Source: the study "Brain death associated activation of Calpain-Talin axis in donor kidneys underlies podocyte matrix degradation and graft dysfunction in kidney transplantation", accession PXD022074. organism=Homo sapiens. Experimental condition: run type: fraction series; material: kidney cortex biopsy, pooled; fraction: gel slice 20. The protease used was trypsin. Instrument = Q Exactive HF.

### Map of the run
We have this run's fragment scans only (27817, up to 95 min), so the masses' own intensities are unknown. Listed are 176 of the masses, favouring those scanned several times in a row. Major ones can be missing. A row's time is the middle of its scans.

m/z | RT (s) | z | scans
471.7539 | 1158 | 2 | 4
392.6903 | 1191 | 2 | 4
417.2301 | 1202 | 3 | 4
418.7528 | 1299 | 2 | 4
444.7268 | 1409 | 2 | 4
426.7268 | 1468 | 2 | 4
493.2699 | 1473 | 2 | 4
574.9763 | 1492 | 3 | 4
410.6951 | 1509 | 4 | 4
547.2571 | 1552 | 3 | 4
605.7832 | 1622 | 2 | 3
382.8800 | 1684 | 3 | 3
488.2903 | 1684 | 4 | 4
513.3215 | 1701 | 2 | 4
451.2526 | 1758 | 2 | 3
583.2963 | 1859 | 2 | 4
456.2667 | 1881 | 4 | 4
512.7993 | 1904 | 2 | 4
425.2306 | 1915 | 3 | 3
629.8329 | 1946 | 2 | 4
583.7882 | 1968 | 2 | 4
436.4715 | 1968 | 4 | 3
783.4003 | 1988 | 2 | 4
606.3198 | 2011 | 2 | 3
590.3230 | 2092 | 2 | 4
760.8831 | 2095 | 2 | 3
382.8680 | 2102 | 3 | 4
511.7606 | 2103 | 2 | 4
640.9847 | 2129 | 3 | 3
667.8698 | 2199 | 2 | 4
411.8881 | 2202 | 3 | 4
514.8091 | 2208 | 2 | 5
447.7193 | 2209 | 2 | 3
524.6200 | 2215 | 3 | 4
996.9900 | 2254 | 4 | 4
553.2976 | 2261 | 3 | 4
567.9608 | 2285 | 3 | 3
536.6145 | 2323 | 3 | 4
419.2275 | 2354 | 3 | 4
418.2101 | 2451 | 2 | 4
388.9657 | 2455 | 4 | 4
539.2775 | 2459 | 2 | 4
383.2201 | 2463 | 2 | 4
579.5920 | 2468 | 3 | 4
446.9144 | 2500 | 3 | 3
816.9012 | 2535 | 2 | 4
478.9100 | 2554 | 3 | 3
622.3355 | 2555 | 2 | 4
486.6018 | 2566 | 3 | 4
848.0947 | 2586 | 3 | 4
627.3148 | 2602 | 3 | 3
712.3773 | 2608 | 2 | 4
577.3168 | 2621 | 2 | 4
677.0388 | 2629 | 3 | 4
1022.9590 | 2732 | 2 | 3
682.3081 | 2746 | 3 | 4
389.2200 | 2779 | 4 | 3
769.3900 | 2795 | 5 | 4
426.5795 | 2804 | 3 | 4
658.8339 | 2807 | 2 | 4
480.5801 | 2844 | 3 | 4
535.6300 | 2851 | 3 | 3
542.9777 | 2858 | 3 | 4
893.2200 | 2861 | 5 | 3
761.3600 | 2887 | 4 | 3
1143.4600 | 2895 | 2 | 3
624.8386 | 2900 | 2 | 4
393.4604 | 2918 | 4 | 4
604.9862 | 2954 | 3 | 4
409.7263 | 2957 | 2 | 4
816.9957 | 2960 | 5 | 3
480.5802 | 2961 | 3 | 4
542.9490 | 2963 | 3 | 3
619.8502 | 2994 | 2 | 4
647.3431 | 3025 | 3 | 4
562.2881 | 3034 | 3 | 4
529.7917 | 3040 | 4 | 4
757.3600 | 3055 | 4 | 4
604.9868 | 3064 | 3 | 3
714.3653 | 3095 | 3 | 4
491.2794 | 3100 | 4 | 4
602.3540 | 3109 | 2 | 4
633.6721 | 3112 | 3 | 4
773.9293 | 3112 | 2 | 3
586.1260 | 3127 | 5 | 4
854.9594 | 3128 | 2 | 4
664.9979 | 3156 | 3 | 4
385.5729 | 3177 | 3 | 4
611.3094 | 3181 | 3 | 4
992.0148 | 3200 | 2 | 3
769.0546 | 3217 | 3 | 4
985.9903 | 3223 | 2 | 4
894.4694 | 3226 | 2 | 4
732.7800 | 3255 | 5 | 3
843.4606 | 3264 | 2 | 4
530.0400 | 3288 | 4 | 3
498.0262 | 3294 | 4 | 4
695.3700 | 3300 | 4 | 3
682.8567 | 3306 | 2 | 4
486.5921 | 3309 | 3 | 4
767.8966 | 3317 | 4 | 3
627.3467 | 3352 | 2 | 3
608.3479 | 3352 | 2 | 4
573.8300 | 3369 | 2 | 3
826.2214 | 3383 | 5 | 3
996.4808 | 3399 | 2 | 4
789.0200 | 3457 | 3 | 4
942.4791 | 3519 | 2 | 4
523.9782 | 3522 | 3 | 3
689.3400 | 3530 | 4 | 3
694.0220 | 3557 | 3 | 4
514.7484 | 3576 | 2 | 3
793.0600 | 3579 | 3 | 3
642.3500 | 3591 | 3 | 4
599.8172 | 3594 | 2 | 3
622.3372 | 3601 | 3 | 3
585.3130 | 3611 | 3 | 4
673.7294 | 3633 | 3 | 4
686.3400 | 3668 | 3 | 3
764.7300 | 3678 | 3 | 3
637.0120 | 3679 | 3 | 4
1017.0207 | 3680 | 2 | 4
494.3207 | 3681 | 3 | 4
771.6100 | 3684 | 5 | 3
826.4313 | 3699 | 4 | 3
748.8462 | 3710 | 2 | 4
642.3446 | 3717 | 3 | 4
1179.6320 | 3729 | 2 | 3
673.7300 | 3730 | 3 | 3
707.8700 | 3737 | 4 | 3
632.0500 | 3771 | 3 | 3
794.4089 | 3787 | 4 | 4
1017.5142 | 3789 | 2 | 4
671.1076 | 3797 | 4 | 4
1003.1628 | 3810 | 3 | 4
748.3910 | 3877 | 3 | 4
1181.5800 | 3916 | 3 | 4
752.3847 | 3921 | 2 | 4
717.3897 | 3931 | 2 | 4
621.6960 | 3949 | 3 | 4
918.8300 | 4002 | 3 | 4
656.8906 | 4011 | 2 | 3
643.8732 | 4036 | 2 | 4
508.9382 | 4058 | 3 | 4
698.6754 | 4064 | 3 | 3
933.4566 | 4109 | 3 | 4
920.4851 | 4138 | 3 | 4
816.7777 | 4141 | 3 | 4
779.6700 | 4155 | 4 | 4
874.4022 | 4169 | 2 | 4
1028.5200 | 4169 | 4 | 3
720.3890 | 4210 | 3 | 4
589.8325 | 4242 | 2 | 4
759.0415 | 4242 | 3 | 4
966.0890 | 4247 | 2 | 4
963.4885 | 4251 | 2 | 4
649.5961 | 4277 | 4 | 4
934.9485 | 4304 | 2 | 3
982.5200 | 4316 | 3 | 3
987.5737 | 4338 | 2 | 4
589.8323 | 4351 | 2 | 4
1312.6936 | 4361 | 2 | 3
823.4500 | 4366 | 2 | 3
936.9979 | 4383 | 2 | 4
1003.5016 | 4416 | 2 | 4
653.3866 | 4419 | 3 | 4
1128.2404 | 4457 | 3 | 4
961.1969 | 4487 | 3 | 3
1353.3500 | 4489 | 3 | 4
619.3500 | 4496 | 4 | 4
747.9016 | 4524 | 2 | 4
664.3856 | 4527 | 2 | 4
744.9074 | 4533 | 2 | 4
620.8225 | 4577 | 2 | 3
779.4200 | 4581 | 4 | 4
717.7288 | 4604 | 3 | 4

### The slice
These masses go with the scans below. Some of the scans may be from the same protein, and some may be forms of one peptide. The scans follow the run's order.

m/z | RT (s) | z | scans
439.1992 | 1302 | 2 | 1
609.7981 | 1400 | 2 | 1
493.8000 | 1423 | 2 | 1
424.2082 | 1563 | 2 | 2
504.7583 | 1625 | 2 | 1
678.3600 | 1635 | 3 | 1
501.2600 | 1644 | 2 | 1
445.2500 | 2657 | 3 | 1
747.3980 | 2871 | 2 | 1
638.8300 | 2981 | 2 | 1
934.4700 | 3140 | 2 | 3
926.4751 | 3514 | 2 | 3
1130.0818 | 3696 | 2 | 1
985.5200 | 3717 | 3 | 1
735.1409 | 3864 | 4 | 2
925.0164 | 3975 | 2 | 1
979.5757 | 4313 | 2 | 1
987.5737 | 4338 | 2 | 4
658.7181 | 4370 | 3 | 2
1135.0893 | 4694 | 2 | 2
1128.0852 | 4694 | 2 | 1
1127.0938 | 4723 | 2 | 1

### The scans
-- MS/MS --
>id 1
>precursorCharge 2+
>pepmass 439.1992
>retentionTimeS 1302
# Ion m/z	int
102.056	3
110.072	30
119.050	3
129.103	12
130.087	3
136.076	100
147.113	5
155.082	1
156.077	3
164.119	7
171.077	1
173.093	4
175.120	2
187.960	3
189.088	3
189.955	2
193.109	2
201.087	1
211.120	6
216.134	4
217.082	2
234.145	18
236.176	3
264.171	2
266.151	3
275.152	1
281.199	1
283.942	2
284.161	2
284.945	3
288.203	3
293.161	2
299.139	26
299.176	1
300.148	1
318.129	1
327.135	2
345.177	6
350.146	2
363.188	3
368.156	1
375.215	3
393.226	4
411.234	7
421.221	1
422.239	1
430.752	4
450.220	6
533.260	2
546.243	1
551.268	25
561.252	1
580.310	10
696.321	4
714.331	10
Peaks accounted for: 136.08 is imm Y | 299.14 is a2 | 551.27 is y5 | 234.15 is y2 | 129.10 is y1-H2O | 714.33 is y6 | 450.22 is y4 | 345.18 is y3-H2O | 147.11 is y1 | 696.32 is y6-H2O | 216.13 is y2-H2O | 363.19 is y3 | 189.09 is int TS | 130.09 is y1-NH3 | 102.06 is imm E | 217.08 is int SE | 533.26 is y5-H2O | 327.14 is b2 | 171.08 is int TS-H2O | 318.13 is int TSE
Peptide call: YYTSESK, 0.99

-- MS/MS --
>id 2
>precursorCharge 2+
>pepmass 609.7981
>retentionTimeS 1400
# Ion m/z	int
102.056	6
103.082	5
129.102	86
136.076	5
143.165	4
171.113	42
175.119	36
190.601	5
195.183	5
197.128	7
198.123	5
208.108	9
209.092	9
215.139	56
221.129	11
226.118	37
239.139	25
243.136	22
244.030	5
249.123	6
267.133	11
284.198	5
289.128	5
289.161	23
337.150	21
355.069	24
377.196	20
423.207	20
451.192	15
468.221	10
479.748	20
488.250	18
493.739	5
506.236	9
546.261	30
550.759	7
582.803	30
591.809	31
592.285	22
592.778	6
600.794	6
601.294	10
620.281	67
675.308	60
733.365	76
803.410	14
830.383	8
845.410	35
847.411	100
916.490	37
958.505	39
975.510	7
Peaks accounted for: 847.41 is y7 | 733.37 is y6 | 620.28 is y5 | 175.12 is y1 | 377.20 is y3 | 479.75 is y8-NH3^2 | 488.25 is y8^2 | 601.29 is parent-NH3^2 | 468.22 is b4-H2O | 506.24 is y4 | 830.38 is y7-NH3 | 975.51 is y8 | 102.06 is a1 | 600.79 is parent-H2O^2 | 289.13 is y2-NH3
Peptide call: ENKNINEAMR, 0.99

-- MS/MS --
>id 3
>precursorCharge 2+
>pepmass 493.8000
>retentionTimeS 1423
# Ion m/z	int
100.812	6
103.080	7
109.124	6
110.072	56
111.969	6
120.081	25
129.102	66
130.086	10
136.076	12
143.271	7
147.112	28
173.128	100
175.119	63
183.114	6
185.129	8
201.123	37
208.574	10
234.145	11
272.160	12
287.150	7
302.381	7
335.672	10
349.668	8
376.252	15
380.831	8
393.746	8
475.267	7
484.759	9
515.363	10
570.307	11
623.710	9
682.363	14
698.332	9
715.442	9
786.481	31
Peaks accounted for: no ion series assigned
Peptide call: unassigned

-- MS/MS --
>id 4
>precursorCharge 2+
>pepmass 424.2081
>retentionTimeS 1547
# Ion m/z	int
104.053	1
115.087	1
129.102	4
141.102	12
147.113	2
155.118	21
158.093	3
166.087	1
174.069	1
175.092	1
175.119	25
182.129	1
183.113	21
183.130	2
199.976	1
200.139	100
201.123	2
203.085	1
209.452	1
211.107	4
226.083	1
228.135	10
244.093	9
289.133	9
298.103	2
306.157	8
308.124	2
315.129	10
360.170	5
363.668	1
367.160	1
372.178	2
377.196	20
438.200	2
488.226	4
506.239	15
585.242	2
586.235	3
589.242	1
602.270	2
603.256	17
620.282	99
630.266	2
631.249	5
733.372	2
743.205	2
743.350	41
Compared with scan 2, the neutral mass is about 371.18 Da lighter. Recurring here: scan 2's y1, y3, y4, y5 and y6.
Peaks accounted for: 200.14 is a2 | 620.28 is y5 | 175.12 is y1 | 377.20 is y3 | 603.26 is y5-NH3 | 506.24 is y4 | 228.14 is b2 | 315.13 is int NEA | 244.09 is int NE | 289.13 is y2-NH3 | 306.16 is y2 | 360.17 is y3-NH3 | 211.11 is b2-NH3 | 488.23 is y4-H2O | 158.09 is y1-NH3 | 733.37 is y6 | 602.27 is y5-H2O | 104.05 is imm M | 175.09 is int AM-CO | 203.09 is int AM | 226.08 is int NE-H2O
Peptide call: NINEAMR, 0.99

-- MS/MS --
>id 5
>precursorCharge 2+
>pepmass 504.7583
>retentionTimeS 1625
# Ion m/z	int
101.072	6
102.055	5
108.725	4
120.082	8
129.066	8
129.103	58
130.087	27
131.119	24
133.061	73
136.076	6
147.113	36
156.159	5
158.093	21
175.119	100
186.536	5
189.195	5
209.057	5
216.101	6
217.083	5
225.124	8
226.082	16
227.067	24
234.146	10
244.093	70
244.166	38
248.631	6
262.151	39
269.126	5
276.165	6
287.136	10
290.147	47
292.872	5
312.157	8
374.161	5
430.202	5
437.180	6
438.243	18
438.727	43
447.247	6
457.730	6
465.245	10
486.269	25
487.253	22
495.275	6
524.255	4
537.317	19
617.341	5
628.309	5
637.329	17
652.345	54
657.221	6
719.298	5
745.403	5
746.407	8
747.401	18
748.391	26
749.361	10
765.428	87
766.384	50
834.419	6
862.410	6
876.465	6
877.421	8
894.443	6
Peaks accounted for: 765.43 is y6 | 244.09 is b2 | 129.10 is y1-H2O | 652.35 is y5 | 147.11 is y1 | 130.09 is y1-NH3 | 227.07 is b2-NH3 | 537.32 is y4 | 438.24 is y7-H2O^2 | 226.08 is b2-H2O | 234.15 is y2 | 120.08 is imm F | 216.10 is a2 | 834.42 is a7 | 101.07 is imm Q | 447.25 is y7^2 | 876.47 is y7-NH3 | 862.41 is b7 | 628.31 is b5
Peptide call: DQIDRFSK, 0.99

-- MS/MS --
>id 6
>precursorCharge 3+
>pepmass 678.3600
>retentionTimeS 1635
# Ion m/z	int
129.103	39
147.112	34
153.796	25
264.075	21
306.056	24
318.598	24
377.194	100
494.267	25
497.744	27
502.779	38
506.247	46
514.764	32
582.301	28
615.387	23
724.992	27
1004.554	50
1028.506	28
Peaks accounted for: no ion series assigned
Peptide call: no confident match

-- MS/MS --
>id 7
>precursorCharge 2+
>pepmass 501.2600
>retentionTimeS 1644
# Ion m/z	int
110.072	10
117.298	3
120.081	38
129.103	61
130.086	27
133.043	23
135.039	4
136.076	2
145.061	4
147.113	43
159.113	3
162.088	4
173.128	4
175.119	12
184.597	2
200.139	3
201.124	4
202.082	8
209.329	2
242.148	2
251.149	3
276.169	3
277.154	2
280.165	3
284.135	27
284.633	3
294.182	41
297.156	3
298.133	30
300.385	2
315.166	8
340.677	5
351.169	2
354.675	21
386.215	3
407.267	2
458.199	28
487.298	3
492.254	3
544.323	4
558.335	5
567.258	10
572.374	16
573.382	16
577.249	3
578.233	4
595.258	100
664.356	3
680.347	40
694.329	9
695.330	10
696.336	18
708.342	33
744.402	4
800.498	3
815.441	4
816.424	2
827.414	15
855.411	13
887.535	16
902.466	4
Peaks accounted for: 595.26 is b5 | 129.10 is y1-H2O | 147.11 is y1 | 294.18 is y2 | 680.35 is a6 | 120.08 is imm F | 708.34 is b6 | 298.13 is b5^2 | 458.20 is b4 | 130.09 is y1-NH3 | 354.68 is b6^2 | 827.41 is a7 | 855.41 is b7 | 110.07 is imm H | 544.32 is y4 | 578.23 is b5-NH3 | 492.25 is parent-H2O^2 | 251.15 is int HL | 577.25 is b5-H2O | 276.17 is y2-H2O | 407.27 is y3 | 277.15 is y2-NH3
Peptide call: (+42.01)-GSRDHLFK, 0.75; else other, 0.25

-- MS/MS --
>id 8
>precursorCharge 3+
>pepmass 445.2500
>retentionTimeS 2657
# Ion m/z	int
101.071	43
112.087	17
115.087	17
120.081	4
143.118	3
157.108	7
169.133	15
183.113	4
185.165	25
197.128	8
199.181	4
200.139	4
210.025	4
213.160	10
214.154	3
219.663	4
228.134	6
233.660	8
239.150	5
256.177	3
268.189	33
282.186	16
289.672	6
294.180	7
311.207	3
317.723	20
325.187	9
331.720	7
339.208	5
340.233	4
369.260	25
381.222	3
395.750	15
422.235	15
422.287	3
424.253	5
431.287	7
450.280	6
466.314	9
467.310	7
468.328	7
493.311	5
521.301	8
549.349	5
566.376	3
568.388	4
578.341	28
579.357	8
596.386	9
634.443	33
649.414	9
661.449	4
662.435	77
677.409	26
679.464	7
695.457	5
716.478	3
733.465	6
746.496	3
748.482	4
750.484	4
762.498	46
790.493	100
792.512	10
Peaks accounted for: 101.07 is a1 | 579.36 is y5 | 294.18 is y2 | 228.13 is b2 | 120.08 is imm F | 200.14 is a2 | 183.11 is y3^2
Peptide call: QVVLEEGTIAFK, 0.90

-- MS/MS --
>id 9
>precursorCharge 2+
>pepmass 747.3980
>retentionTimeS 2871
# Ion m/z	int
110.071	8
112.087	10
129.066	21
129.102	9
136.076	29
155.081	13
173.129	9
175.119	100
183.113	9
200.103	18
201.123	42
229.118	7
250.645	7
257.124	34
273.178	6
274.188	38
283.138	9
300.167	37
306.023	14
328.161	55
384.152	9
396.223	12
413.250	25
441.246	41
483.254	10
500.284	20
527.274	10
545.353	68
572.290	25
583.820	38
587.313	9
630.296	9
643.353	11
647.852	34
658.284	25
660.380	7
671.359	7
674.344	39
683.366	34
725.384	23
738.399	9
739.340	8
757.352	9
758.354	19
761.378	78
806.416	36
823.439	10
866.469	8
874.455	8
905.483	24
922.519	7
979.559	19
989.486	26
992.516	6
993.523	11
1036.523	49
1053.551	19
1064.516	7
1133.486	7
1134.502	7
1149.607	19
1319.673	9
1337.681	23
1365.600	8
Peaks accounted for: 175.12 is y1 | 545.35 is y4 | 328.16 is b5 | 1036.52 is y8-NH3 | 201.12 is int DI-CO | 441.25 is b6 | 583.82 is y9^2 | 300.17 is a5 | 806.42 is y6-NH3 | 683.37 is y12^2 | 647.85 is y11^2 | 257.12 is b4 | 136.08 is imm Y | 413.25 is a6 | 572.29 is b7 | 905.48 is y7-NH3 | 129.07 is b2 | 1053.55 is y8 | 1149.61 is y9-NH3 | 200.10 is b3 | 643.35 is y5-NH3 | 823.44 is y6 | 112.09 is imm R-NH3 | 527.27 is y8^2 | 1319.67 is b13 | 738.40 is parent-H2O^2 | 671.36 is b8 | 660.38 is y5 | 229.12 is int DI | 922.52 is y7
Peptide call: GAAGALMVYDITRR, 0.99

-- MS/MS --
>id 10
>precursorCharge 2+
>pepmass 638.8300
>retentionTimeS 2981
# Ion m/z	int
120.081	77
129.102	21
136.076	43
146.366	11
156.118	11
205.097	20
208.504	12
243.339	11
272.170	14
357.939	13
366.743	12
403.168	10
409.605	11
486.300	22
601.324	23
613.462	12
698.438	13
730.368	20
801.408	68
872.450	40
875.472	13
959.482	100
Peaks accounted for: 959.48 is y9 | 120.08 is imm F | 801.41 is y7 | 872.45 is y8 | 601.32 is y5 | 486.30 is y4 | 730.37 is y6 | 205.10 is b2 | 272.17 is y2
Peptide call: FGLSAAEDITPR, 0.99

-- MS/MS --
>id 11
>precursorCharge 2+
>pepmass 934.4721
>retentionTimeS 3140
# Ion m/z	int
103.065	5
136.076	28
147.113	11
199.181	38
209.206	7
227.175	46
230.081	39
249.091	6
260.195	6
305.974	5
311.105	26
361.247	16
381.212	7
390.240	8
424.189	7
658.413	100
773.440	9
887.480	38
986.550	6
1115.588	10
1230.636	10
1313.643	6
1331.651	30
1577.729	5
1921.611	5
Peaks accounted for: 658.41 is y6 | 227.18 is b2 | 199.18 is a2 | 887.48 is y8 | 1331.65 is y12 | 136.08 is imm Y | 311.11 is int YM(+15.99) | 361.25 is y3 | 147.11 is y1 | 1115.59 is y10 | 1230.64 is y11 | 773.44 is y7 | 390.24 is b3 | 424.19 is int LYM(+15.99) | 260.20 is y2 | 1313.64 is y12-H2O | 986.55 is y9 | 249.09 is int M(+15.99)T
Peptide call: ILYM(+15.99)TDEVNDPSLTIK, 0.99

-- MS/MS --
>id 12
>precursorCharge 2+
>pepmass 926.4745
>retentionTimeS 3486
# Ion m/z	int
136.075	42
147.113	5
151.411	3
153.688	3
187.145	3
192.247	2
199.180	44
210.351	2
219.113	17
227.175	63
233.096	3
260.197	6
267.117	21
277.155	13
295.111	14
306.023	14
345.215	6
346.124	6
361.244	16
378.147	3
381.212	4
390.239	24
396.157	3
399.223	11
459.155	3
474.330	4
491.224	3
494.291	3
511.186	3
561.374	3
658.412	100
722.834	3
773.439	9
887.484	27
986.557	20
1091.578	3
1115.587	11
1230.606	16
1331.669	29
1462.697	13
Against scan 11, this peptide measures about 16.00 Da lighter. Shared peaks include that scan's y2, y3, y6, y7, y8, y9, y10 and y12.
Peaks accounted for: 658.41 is y6 | 227.18 is b2 | 199.18 is a2 | 136.08 is imm Y | 1331.67 is y12 | 887.48 is y8 | 390.24 is b3 | 267.12 is int YM-CO | 986.56 is y9 | 361.24 is y3 | 295.11 is int YM | 277.16 is int LY | 1462.70 is y13 | 399.22 is int PSLT | 1115.59 is y10 | 773.44 is y7 | 260.20 is y2 | 346.12 is int TDE | 147.11 is y1 | 474.33 is y4 | 511.19 is int YMTD | 378.15 is int YMT-H2O | 233.10 is int MT | 396.16 is int YMT
Peptide call: ILYMTDEVNDPSLTIK, 0.99

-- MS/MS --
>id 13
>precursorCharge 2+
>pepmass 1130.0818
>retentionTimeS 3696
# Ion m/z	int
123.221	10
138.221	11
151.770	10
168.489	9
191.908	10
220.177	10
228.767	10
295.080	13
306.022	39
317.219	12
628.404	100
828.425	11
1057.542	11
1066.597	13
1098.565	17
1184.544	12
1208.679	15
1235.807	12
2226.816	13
Peaks accounted for: 628.40 is y6 | 1208.68 is y11 | 295.08 is b2 | 317.22 is y3
Peptide call: M(+15.99)M(+15.99)ITSQDVLHSWAVPTLGLK, 0.60; else other, 0.40

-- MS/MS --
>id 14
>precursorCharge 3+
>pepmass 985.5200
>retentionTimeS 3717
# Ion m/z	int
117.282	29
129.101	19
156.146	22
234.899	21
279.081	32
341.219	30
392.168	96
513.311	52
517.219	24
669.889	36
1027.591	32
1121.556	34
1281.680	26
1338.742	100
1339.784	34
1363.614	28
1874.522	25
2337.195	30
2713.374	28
Peaks accounted for: 392.17 is b3 | 513.31 is y5 | 669.89 is y13^2 | 279.08 is b2 | 1027.59 is y10 | 1281.68 is y24^2
Peptide call: M(+15.99)MITSQDVLHSWAVPTLGLKTDAIPGR with an M+1 precursor, 0.40; else MM(+15.99)ITSQDVLHSWAVPTLGLKTDAIPGR with an M+1 precursor, 0.20; else other, 0.40
The fragments leave the site open.

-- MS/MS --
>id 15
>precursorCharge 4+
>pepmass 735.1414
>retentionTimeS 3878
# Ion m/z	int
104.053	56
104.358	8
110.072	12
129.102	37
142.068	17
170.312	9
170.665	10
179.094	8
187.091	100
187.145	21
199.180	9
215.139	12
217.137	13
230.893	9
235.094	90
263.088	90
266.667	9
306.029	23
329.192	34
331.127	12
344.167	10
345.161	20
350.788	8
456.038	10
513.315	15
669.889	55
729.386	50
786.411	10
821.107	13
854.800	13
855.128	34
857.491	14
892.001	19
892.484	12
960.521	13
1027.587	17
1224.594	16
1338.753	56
Peaks accounted for: 263.09 is b2 | 235.09 is a2 | 1338.75 is y13 | 104.05 is imm M | 669.89 is y13^2 | 729.39 is y7 | 329.19 is y3 | 855.13 is y24^3 M+1 | 187.15 is int IT-CO | 1027.59 is y10 | 513.32 is y5 | 857.49 is y8 | 854.80 is y24^3 | 821.11 is y23^3 | 110.07 is imm H | 215.14 is int IT | 892.48 is y25^3
Peptide call: MMITSQDVLHSWAVPTLGLKTDAIPGR, 0.90

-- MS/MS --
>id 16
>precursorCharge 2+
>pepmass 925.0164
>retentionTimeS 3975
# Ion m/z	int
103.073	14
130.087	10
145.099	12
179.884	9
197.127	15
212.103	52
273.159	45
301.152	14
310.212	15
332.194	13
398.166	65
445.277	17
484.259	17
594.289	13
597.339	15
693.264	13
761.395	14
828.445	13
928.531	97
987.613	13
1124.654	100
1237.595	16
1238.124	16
Peaks accounted for: 1124.65 is y10 | 928.53 is y8 | 398.17 is int PNGE | 212.10 is int PN | 484.26 is int PC(+57.02)LL | 445.28 is y4 | 197.13 is b2-H2O | 310.21 is b3-H2O | 332.19 is y3 | 594.29 is int PNGEPV | 130.09 is y1-NH3
Peptide call: LTLPNGEPVPC(+57.02)LLLANK, 0.90

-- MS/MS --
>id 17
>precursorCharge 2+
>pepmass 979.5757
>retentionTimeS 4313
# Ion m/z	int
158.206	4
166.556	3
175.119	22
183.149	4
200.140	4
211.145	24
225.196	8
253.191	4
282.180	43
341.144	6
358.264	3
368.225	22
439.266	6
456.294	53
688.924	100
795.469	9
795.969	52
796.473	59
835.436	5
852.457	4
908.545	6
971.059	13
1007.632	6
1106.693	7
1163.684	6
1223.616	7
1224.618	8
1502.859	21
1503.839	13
Peaks accounted for: 688.92 is y12^2 | 796.47 is y14^2 M+1 | 456.29 is y4 | 795.97 is y14^2 | 282.18 is int API | 211.15 is int LP | 175.12 is y1 | 1502.86 is b13 | 971.06 is parent-NH3^2 | 795.47 is y7 | 225.20 is a2 | 1106.69 is y10 | 1163.68 is b10 | 1007.63 is y9 | 439.27 is y4-NH3 | 908.55 is y8 | 835.44 is b7-NH3 | 852.46 is b7 | 253.19 is b2 | 183.15 is int LP-CO
Peptide call: (+26.02)-LLDVDNRVVLPIEAPIR, 0.85; else other, 0.15

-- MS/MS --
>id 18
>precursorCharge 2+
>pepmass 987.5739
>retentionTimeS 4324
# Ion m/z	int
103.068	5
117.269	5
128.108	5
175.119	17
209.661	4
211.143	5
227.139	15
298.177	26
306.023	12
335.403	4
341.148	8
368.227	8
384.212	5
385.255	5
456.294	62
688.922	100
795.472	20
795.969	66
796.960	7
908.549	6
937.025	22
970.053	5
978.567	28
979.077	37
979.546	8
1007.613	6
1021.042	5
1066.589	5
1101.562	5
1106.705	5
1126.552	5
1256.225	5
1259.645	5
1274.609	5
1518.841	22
Compared with scan 17, this peptide measures about 16.00 Da heavier. Recurring here: scan 17's y1, y4, y7, y8, y12^2 and y14^2. Moved by the same mass: scan 17's b13 to 1518.84.
Peaks accounted for: 688.92 is y12^2 | 795.97 is y14^2 | 456.29 is y4 | 979.08 is parent-H2O^2 M+1 | 978.57 is parent-H2O^2 | 1518.84 is b13 | 795.47 is y7 | 175.12 is y1 | 368.23 is y3-NH3 | 908.55 is y8 | 128.11 is a1 | 384.21 is b3 | 385.26 is y3 | 1066.59 is b9 | 211.14 is int LP
Peptide call: (+42.01)-LLDVDNRVVLPIEAPIR, 0.85; else other, 0.15

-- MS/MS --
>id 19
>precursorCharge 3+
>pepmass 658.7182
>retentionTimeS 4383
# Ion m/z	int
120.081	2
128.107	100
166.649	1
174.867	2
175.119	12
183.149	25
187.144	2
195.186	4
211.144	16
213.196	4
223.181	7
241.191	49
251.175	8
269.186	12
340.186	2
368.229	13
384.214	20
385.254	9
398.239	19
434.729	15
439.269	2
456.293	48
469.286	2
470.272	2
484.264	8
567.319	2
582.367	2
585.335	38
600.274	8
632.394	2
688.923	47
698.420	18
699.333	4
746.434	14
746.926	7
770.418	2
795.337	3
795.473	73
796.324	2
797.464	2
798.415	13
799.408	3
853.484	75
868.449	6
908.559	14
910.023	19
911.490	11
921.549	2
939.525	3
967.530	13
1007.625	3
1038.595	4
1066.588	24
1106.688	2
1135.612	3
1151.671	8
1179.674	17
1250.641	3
Same neutral mass as scan 18, at another charge. Recurring here: scan 18's b3, b9, y1, y3, y4, y7, y8 and y12^2.
Peaks accounted for: 128.11 is a1 | 853.48 is y15^2 | 795.47 is y7 | 241.19 is a2 | 456.29 is y4 | 688.92 is y12^2 | 585.34 is y5 | 183.15 is int LP-CO | 1066.59 is b9 | 384.21 is b3 | 398.24 is y7^2 | 910.02 is y16^2 | 698.42 is y6 | 1179.67 is b10 | 211.14 is int LP | 434.73 is b7^2 | 746.43 is y13^2 | 908.56 is y8 | 368.23 is y3-NH3 | 175.12 is y1 | 269.19 is b2 | 385.25 is y3 | 484.26 is b8^2 | 251.18 is b2-H2O | 1151.67 is a10 | 868.45 is b7 | 1038.60 is a9 | 1007.63 is y9 | 340.19 is int PIE | 1106.69 is y10 | 439.27 is y4-NH3 | 567.32 is y5-H2O | 469.29 is int NRVV
Peptide call: (+42.01)-LLDVDNRVVLPIEAPIR, 0.90

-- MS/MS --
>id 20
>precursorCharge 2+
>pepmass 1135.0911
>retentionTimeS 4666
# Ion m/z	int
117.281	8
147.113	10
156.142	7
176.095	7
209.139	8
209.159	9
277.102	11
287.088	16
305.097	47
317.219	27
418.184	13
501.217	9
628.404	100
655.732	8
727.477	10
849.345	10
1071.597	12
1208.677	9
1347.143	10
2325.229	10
Peaks accounted for: 628.40 is y6 | 305.10 is b2 | 317.22 is y3 | 287.09 is b2-H2O | 418.18 is b3 | 277.10 is a2 | 849.35 is b7 | 727.48 is y7 | 147.11 is y1 | 501.22 is b4-H2O | 1208.68 is y11
Peptide call: (+26.02)-MM(+15.99)ITSQDVLHSWAVPTLGLK, 0.25; else (+26.02)-M(+15.99)MITSQDVLHSWAVPTLGLK, 0.15; else other, 0.60
The fragments leave the site open.

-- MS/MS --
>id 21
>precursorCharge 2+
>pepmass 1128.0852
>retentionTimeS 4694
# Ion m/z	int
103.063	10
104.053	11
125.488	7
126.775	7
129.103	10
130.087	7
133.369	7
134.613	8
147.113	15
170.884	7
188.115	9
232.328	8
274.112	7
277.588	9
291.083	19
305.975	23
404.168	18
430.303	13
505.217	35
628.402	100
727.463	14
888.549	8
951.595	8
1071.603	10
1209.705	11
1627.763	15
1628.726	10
Peaks accounted for: 628.40 is y6 | 505.22 is b4 | 291.08 is b2 | 404.17 is b3 | 1627.76 is b14 | 147.11 is y1 | 430.30 is y4 | 104.05 is imm M | 129.10 is y1-H2O | 130.09 is y1-NH3
Peptide call: (+27.99)-MMITSQDVLHSWAVPTLGLK, 0.40; else other, 0.60

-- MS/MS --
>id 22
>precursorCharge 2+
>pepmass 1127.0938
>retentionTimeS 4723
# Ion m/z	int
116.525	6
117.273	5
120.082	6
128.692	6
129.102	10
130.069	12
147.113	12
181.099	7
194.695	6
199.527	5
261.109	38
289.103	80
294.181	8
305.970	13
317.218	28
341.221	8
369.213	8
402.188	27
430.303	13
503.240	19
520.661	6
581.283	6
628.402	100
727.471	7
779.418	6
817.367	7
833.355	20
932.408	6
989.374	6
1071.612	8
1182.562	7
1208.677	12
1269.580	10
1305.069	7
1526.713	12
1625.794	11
Peaks accounted for: 628.40 is y6 | 289.10 is b2 | 261.11 is a2 | 317.22 is y3 | 402.19 is b3 | 833.36 is b7 | 503.24 is b4 | 430.30 is y4 | 1526.71 is b13 | 147.11 is y1 | 1208.68 is y11 | 130.07 is a1 | 1625.79 is b14 | 129.10 is y1-H2O | 369.21 is int AVPT | 1071.61 is y10 | 727.47 is y7 | 1182.56 is b10
Peptide call: (+26.02)-MMITSQDVLHSWAVPTLGLK, 0.85; else other, 0.15

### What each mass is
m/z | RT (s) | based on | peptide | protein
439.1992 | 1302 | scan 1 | YYTSESK | CYB5B
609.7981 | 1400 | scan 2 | ENKNINEAMR | RAB29
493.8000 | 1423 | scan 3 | unlabelled | -
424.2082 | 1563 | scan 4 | NINEAMR | RAB29
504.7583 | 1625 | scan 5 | DQIDRFSK | RAB29
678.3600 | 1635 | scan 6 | unlabelled | -
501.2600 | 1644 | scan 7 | (+42.01)-GSRDHLFK (uncertain) | RAB29, if the peptide is right
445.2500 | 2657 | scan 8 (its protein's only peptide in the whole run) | QVVLEEGTIAFK | CD36 (rests on one peptide)
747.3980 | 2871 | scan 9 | GAAGALMVYDITRR | RAB14
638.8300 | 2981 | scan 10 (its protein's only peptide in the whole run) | FGLSAAEDITPR | PAXX (rests on one peptide)
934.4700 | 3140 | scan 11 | ILYM(+15.99)TDEVNDPSLTIK | MT-CO2
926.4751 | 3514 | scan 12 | ILYMTDEVNDPSLTIK | MT-CO2
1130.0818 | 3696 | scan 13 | M(+15.99)M(+15.99)ITSQDVLHSWAVPTLGLK (uncertain) | MT-CO2, if the peptide is right
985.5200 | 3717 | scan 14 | M(+15.99)MITSQDVLHSWAVPTLGLKTDAIPGR with an M+1 precursor (only a guess) | MT-CO2, if the peptide is right
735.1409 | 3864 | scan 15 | MMITSQDVLHSWAVPTLGLKTDAIPGR | MT-CO2
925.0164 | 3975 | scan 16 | LTLPNGEPVPC(+57.02)LLLANK | RAB29
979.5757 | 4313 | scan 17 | (+26.02)-LLDVDNRVVLPIEAPIR | MT-CO2
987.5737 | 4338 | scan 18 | (+42.01)-LLDVDNRVVLPIEAPIR | MT-CO2
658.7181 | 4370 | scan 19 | (+42.01)-LLDVDNRVVLPIEAPIR | MT-CO2
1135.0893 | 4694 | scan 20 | (+26.02)-MM(+15.99)ITSQDVLHSWAVPTLGLK (only a guess) | MT-CO2, if the peptide is right
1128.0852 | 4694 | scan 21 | (+27.99)-MMITSQDVLHSWAVPTLGLK (only a guess) | MT-CO2, if the peptide is right
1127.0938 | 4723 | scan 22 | (+26.02)-MMITSQDVLHSWAVPTLGLK | MT-CO2

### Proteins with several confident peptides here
- Scans 2, 4, 5 and 16: 4 peptides of Ras-related protein Rab-7L1 (RAB29, O14966). These scans cover residues 110-126, 137-144 and 158-167 of its 203 residues. Scan 7 may belong here too.
- Scans 11, 12, 15, 17, 18, 19 and 22: 4 peptides of Cytochrome c oxidase subunit 2 (MT-CO2, P00403). These scans cover residues 83-98 and 135-178 of its 227 residues. Scans 13, 14, 20 and 21 may belong here too.